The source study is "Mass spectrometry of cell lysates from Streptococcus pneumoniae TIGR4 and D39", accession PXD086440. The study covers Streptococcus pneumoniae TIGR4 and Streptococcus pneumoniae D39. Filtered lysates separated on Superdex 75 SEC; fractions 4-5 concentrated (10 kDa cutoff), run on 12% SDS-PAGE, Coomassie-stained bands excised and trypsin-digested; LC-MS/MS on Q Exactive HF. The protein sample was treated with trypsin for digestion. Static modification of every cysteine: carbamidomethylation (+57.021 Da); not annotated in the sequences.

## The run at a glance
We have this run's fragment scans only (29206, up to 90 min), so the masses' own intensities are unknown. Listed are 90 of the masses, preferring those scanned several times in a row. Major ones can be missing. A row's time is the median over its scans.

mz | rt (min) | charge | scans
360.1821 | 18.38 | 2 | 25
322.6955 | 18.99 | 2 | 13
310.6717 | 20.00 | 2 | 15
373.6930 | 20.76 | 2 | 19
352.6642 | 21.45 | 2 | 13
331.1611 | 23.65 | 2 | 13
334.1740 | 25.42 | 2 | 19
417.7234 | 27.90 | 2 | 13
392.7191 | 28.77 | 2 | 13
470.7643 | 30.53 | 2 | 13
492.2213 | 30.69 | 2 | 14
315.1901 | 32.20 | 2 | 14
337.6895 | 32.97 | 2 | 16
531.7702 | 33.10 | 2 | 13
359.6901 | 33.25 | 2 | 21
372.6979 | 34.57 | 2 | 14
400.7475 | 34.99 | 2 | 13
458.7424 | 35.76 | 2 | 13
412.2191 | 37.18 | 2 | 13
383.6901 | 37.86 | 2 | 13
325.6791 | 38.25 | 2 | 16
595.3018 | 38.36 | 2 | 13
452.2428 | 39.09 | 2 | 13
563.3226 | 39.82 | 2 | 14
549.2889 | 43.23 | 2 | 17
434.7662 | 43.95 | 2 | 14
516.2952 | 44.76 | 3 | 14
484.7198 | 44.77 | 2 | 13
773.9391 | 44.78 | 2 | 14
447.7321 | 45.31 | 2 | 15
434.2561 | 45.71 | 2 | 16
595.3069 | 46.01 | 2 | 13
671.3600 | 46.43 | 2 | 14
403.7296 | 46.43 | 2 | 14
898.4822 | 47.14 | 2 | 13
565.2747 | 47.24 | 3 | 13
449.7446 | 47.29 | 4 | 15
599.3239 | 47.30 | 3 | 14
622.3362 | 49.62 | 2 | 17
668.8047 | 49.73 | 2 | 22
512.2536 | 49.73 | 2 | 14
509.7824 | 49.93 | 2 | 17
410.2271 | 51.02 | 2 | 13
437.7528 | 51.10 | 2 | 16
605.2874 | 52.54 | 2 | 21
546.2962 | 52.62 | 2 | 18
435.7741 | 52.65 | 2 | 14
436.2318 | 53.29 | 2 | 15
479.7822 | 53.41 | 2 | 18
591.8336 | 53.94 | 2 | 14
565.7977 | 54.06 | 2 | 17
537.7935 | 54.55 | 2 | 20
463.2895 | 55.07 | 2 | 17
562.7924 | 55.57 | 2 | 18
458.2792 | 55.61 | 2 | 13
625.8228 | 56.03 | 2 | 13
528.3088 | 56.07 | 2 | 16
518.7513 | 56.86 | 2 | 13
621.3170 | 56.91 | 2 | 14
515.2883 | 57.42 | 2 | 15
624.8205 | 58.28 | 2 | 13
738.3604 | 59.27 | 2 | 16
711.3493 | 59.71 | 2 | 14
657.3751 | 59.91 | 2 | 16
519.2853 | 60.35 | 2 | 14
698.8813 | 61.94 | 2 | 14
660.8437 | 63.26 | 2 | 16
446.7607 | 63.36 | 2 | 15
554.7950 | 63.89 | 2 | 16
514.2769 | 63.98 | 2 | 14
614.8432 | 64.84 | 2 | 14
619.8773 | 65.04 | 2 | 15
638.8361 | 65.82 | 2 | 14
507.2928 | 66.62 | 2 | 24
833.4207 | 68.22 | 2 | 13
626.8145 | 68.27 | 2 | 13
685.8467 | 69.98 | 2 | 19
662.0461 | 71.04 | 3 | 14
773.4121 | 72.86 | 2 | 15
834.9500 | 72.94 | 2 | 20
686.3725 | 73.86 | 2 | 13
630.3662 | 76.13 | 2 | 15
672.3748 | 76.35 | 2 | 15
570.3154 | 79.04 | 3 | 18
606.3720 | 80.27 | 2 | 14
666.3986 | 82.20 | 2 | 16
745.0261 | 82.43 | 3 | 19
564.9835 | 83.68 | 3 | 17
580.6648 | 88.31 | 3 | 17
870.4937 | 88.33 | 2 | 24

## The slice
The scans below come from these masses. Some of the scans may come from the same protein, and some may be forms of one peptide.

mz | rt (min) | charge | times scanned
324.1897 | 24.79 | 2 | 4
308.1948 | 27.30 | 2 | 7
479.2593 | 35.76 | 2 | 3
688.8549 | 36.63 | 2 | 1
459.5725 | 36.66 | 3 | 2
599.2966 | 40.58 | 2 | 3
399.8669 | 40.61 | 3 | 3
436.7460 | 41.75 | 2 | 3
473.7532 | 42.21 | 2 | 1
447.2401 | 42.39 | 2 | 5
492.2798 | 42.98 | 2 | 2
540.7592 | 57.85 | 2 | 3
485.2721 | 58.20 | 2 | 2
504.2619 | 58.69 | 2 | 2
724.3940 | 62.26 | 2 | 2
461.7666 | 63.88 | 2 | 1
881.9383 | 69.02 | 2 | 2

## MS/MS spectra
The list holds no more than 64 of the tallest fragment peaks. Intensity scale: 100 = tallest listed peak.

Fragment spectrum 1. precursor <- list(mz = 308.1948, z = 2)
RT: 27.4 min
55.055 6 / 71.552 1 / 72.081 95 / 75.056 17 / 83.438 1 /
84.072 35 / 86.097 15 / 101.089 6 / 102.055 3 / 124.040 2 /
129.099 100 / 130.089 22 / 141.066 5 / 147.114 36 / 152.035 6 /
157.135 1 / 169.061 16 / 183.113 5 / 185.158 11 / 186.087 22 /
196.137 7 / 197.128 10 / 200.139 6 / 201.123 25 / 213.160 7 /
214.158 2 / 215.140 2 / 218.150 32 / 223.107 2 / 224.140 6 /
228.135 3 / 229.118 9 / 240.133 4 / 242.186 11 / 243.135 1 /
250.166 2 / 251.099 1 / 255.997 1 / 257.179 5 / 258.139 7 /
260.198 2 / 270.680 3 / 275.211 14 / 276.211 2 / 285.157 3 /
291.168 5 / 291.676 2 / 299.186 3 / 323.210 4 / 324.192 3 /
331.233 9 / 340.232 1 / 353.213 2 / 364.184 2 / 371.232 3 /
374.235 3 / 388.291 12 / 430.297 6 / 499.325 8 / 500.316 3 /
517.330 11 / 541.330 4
Candidate peptides:
#1 GGIGLAK - 30%
Assigned peaks: 86.097 = immonium L/I, 147.114 = y(1), 200.139 = a(3), 201.123 = y(2)-NH3, 218.150 = y(2), 228.135 = b(3), 285.157 = b(4), 299.186 = p-H2O++, 331.233 = y(3), 371.232 = y(4)-NH3, 541.330 = y(6)-NH3

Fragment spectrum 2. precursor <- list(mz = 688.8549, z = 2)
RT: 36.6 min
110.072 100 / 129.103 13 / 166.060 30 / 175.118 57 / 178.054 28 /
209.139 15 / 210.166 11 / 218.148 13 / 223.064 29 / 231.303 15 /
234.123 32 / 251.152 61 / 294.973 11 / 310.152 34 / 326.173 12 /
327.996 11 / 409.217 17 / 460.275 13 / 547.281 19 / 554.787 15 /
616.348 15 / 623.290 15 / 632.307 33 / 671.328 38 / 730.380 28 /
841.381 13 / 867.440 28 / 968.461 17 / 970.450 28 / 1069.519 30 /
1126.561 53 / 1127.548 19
Candidate peptides:
#1 LHGTTHNVVQDR - 99%
Assigned peaks: 110.072 = immonium H, 175.118 = y(1), 251.152 = b(2), 409.217 = b(4), 554.787 = y(10)-H2O++, 616.348 = y(5), 632.307 = y(11)++, 730.380 = y(6), 867.440 = y(7), 1069.519 = y(9), 1126.561 = y(10)

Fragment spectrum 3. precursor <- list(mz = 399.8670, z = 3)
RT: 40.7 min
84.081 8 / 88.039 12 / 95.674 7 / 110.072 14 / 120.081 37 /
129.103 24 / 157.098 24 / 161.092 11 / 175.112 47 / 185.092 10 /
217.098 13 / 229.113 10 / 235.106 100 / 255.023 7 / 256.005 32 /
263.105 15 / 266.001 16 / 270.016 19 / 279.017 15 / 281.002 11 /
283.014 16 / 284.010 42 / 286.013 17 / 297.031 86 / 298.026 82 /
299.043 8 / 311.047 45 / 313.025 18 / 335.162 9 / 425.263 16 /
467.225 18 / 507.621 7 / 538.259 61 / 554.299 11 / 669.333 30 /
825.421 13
Candidate peptides:
#1 SPTSGVDEHLR - 90%
Assigned peaks: 88.039 = immonium D, 110.072 = immonium H, 157.098 = a(2), 185.092 = b(2), 425.263 = y(3), 554.299 = y(4), 669.333 = y(5), 825.421 = y(7)

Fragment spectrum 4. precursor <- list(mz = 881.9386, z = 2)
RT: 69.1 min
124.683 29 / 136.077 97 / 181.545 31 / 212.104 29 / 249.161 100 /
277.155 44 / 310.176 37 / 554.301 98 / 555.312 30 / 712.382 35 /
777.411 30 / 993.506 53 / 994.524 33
Candidate peptides:
#1 IYYSENPAIASPFYK - 60%
Assigned peaks: 136.077 = immonium Y, 212.104 = internal NP, 249.161 = a(2), 277.155 = b(2), 310.176 = y(2), 554.301 = y(4)

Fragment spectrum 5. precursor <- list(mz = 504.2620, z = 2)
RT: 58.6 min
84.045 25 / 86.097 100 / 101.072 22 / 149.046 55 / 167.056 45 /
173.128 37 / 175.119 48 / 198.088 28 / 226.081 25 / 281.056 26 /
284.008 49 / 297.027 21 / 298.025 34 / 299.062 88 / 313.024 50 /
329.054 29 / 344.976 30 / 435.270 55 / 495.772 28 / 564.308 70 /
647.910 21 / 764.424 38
Candidate peptides:
#1 QDSIEFIR - 99%
Assigned peaks: 84.045 = immonium E-H2O, 86.097 = immonium L/I, 101.072 = a(1), 175.119 = y(1), 226.081 = b(2)-H2O, 435.270 = y(3), 564.308 = y(4), 764.424 = y(6)

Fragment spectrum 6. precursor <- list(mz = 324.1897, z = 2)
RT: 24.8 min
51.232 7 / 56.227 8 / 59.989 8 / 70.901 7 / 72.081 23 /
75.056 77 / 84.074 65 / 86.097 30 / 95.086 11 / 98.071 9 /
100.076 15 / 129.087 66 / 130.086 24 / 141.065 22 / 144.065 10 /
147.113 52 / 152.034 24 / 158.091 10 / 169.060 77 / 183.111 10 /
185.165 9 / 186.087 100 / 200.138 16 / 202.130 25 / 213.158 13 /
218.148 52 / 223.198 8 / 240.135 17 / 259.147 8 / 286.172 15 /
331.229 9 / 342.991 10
Candidate peptides: unidentified

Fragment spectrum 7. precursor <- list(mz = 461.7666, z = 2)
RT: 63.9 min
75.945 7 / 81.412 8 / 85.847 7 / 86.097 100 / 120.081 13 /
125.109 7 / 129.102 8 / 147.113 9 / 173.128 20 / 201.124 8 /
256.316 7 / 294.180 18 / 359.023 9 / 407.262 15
Candidate peptides:
#1 LSDSILFK - 95%
Assigned peaks: 86.097 = immonium L/I, 120.081 = immonium F, 129.102 = y(1)-H2O, 147.113 = y(1), 173.128 = a(2), 201.124 = b(2), 294.180 = y(2), 407.262 = y(3)

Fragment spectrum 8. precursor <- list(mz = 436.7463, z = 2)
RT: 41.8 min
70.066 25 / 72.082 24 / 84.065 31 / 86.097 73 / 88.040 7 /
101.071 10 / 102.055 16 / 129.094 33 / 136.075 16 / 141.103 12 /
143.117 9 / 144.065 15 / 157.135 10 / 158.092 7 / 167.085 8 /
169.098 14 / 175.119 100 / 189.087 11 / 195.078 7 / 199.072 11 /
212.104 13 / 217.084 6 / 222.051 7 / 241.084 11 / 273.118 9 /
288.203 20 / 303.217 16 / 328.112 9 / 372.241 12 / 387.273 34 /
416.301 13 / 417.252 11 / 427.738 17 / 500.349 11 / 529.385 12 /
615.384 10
Candidate peptides:
#1 QEDIVLR - 90%
Assigned peaks: 72.082 = immonium V, 86.097 = immonium L/I, 88.040 = immonium D, 101.071 = a(1), 102.055 = immonium E, 158.092 = y(1)-NH3, 175.119 = y(1), 241.084 = b(2)-NH3, 288.203 = y(2), 387.273 = y(3), 427.738 = p-H2O++, 500.349 = y(4), 615.384 = y(5)

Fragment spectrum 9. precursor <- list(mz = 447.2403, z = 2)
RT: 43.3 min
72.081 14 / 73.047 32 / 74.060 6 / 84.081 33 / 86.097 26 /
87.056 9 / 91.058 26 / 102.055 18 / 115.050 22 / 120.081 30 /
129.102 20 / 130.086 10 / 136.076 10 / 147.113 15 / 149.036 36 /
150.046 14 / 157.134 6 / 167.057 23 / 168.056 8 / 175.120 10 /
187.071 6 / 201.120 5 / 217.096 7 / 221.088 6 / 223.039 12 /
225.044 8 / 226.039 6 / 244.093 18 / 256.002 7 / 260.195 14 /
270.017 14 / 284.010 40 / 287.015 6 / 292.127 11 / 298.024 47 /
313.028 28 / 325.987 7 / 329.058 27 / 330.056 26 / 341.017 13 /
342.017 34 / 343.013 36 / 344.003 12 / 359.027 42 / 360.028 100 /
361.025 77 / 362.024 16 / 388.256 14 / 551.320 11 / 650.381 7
Candidate peptides:
#1 GGEVYGAIK - 99%
Assigned peaks: 72.081 = immonium V, 84.081 = immonium K-NH3, 86.097 = immonium L/I, 87.056 = a(2), 102.055 = immonium E, 115.050 = b(2), 129.102 = y(1)-H2O, 130.086 = y(1)-NH3, 136.076 = immonium Y, 147.113 = y(1), 244.093 = b(3), 260.195 = y(2), 388.256 = y(4), 551.320 = y(5)

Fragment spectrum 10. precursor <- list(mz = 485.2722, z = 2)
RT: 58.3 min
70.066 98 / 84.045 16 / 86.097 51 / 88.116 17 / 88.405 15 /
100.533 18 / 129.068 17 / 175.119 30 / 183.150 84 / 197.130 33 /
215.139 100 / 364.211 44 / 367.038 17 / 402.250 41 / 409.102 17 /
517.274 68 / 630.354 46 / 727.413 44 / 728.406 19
Candidate peptides:
#1 ELPIDNIR - 99%
Assigned peaks: 70.066 = immonium P, 84.045 = immonium E-H2O, 86.097 = immonium L/I, 175.119 = y(1), 215.139 = a(2), 364.211 = y(6)++, 402.250 = y(3), 517.274 = y(4), 630.354 = y(5), 727.413 = y(6)

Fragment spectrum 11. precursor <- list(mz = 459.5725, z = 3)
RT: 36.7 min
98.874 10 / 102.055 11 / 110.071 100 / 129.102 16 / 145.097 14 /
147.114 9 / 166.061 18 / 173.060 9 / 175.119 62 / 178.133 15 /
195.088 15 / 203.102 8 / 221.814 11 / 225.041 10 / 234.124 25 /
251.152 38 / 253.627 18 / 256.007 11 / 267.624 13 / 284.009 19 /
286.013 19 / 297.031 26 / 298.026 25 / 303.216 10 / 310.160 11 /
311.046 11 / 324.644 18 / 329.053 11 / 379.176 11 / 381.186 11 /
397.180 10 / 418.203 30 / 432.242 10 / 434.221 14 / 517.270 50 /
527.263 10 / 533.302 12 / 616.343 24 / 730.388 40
Same neutral mass as scan 2, at another charge and at about the same time. Recurring here: scan 2's b(2), y(1), y(5) and y(6).
Candidate peptides:
#1 LHGTTHNVVQDR - 99%
Assigned peaks: 110.071 = immonium H, 175.119 = y(1), 195.088 = internal HG, 203.102 = internal TT, 251.152 = b(2), 381.186 = b(7)++, 397.180 = internal HGTT, 418.203 = y(3), 434.221 = y(7)++, 517.270 = y(4), 616.343 = y(5), 730.388 = y(6)

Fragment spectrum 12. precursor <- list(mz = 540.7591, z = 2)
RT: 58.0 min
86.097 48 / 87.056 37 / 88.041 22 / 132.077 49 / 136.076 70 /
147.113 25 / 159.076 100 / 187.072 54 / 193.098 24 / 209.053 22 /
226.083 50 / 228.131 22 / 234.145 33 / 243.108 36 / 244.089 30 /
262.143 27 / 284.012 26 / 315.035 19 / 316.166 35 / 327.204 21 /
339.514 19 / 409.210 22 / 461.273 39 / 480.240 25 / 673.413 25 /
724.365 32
Candidate peptides:
#1 NQNPFAFDK - 99%
Assigned peaks: 87.056 = a(1), 88.041 = immonium D, 147.113 = y(1), 226.083 = b(2)-NH3, 243.108 = b(2), 262.143 = y(2), 316.166 = internal PFA, 409.210 = y(3), 480.240 = y(4), 724.365 = y(6)

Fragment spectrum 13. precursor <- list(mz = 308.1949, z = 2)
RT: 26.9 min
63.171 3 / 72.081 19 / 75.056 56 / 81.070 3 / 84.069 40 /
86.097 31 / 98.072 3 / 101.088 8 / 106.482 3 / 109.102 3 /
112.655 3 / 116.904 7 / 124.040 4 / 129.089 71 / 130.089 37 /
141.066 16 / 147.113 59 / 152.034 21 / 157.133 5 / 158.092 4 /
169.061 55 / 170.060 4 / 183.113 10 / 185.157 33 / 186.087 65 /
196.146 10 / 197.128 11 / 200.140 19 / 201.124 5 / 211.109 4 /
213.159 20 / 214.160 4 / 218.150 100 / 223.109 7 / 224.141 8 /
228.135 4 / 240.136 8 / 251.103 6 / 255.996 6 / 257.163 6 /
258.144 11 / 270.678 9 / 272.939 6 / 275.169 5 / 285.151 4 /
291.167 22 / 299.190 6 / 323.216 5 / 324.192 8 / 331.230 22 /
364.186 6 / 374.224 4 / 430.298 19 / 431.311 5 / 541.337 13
Candidate peptides: none found

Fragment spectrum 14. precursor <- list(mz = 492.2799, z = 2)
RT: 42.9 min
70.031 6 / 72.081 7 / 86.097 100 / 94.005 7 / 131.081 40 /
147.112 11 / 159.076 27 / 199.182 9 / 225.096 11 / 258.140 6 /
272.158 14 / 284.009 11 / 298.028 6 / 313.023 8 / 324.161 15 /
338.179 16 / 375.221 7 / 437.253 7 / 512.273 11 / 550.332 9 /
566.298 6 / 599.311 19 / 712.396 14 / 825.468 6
Candidate peptides:
#1 SAILSHVEK - 99%
Assigned peaks: 72.081 = immonium V, 86.097 = immonium L/I, 131.081 = a(2), 147.112 = y(1), 159.076 = b(2), 225.096 = internal SH, 258.140 = y(2)-H2O, 272.158 = b(3), 338.179 = internal LSH, 375.221 = y(3), 512.273 = y(4), 599.311 = y(5), 712.396 = y(6), 825.468 = y(7)

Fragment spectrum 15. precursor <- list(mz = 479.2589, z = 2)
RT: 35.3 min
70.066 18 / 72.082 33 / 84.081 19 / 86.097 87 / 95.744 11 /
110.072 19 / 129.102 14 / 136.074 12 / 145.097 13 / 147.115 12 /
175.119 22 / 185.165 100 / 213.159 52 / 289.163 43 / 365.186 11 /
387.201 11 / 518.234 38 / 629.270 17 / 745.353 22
Candidate peptides:
#1 IVVQGGDNR - 99%
Assigned peaks: 72.082 = immonium V, 86.097 = immonium L/I, 175.119 = y(1), 185.165 = a(2), 213.159 = b(2), 289.163 = y(2), 518.234 = y(5), 629.270 = y(6)-NH3, 745.353 = y(7)

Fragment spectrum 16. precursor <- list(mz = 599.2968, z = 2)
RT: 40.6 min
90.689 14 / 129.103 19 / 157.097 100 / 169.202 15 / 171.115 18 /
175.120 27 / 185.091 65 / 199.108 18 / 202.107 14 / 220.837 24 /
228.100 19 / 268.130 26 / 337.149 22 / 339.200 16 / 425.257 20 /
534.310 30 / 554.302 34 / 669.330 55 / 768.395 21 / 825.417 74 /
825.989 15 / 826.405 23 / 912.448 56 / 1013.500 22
Same neutral mass as scan 3, at another charge and at about the same time. Shared peaks include scan 3's b(2), y(3), y(4), y(5) and y(7).
Candidate peptides:
#1 SPTSGVDEHLR - 99%
Assigned peaks: 157.097 = a(2), 175.120 = y(1), 185.091 = b(2), 199.108 = internal PT, 268.130 = b(3)-H2O, 425.257 = y(3), 554.302 = y(4), 669.330 = y(5), 768.395 = y(6), 825.417 = y(7), 912.448 = y(8), 1013.500 = y(9)

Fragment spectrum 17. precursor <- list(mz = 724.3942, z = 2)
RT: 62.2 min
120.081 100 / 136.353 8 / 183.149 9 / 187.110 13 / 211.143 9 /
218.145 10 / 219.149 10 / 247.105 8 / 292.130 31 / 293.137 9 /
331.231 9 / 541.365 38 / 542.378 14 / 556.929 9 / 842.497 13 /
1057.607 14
Candidate peptides:
#1 SGFVSGAATEPILAK - 90%
Assigned peaks: 120.081 = immonium F, 183.149 = internal PI-CO, 211.143 = internal PI, 292.130 = b(3), 331.231 = y(3), 541.365 = y(5), 842.497 = y(8), 1057.607 = y(11)

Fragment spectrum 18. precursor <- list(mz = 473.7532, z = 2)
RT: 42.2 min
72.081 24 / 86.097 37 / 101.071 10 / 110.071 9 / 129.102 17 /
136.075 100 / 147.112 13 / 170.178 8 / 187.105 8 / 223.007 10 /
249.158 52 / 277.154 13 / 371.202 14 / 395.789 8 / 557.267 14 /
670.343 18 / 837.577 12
Candidate peptides:
#1 YLLADHSK - 99%
Assigned peaks: 86.097 = immonium L/I, 110.071 = immonium H, 129.102 = y(1)-H2O, 136.075 = immonium Y, 147.112 = y(1), 249.158 = a(2), 277.154 = b(2), 371.202 = y(3), 557.267 = y(5), 670.343 = y(6)

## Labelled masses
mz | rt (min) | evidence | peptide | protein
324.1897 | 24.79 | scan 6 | unknown | -
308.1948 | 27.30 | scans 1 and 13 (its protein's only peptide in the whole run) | GGIGLAK (only a guess) | Tail protein, phage assocaited (A0A4J2EDL5), if the peptide is right (rests on one peptide)
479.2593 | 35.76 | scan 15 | IVVQGGDNR | murA1
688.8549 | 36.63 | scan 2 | LHGTTHNVVQDR | murA1
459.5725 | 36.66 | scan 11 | LHGTTHNVVQDR | murA1
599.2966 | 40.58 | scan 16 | SPTSGVDEHLR | pulA
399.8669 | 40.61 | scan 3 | SPTSGVDEHLR | pulA
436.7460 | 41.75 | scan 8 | QEDIVLR | accC
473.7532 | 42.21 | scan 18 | YLLADHSK | lacR2
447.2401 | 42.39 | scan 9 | GGEVYGAIK | pulA
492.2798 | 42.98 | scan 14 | SAILSHVEK | pulA
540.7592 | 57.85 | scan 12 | NQNPFAFDK | pulA
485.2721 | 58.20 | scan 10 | ELPIDNIR | lacR2
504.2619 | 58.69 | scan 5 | QDSIEFIR | pulA
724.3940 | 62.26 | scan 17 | SGFVSGAATEPILAK | pulA
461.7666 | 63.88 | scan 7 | LSDSILFK | lacR2
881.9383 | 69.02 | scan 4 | IYYSENPAIASPFYK (uncertain) | pulA, if the peptide is right

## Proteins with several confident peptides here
- Scans 2, 11 and 15: 2 peptides of UDP-N-acetylglucosamine 1-carboxyvinyltransferase 1 (murA1, Q97NQ4). These scans cover residues 4-12 and 225-236 of its 427 residues.
- Scans 3, 5, 9, 12, 14, 16 and 17: 6 peptides of Pullulanase, type I (pulA, A0A0H2ZLE5). These scans cover residues 107-115, 232-240, 276-286, 523-546 and 661-668 of its 759 residues. Scan 4 may belong here too.
- Scans 7, 10 and 18: 3 peptides of Lactose phosphotransferase system repressor (lacR2, A0A0H2ZPE4). These scans cover residues 113-120, 205-212 and 236-243 of its 253 residues.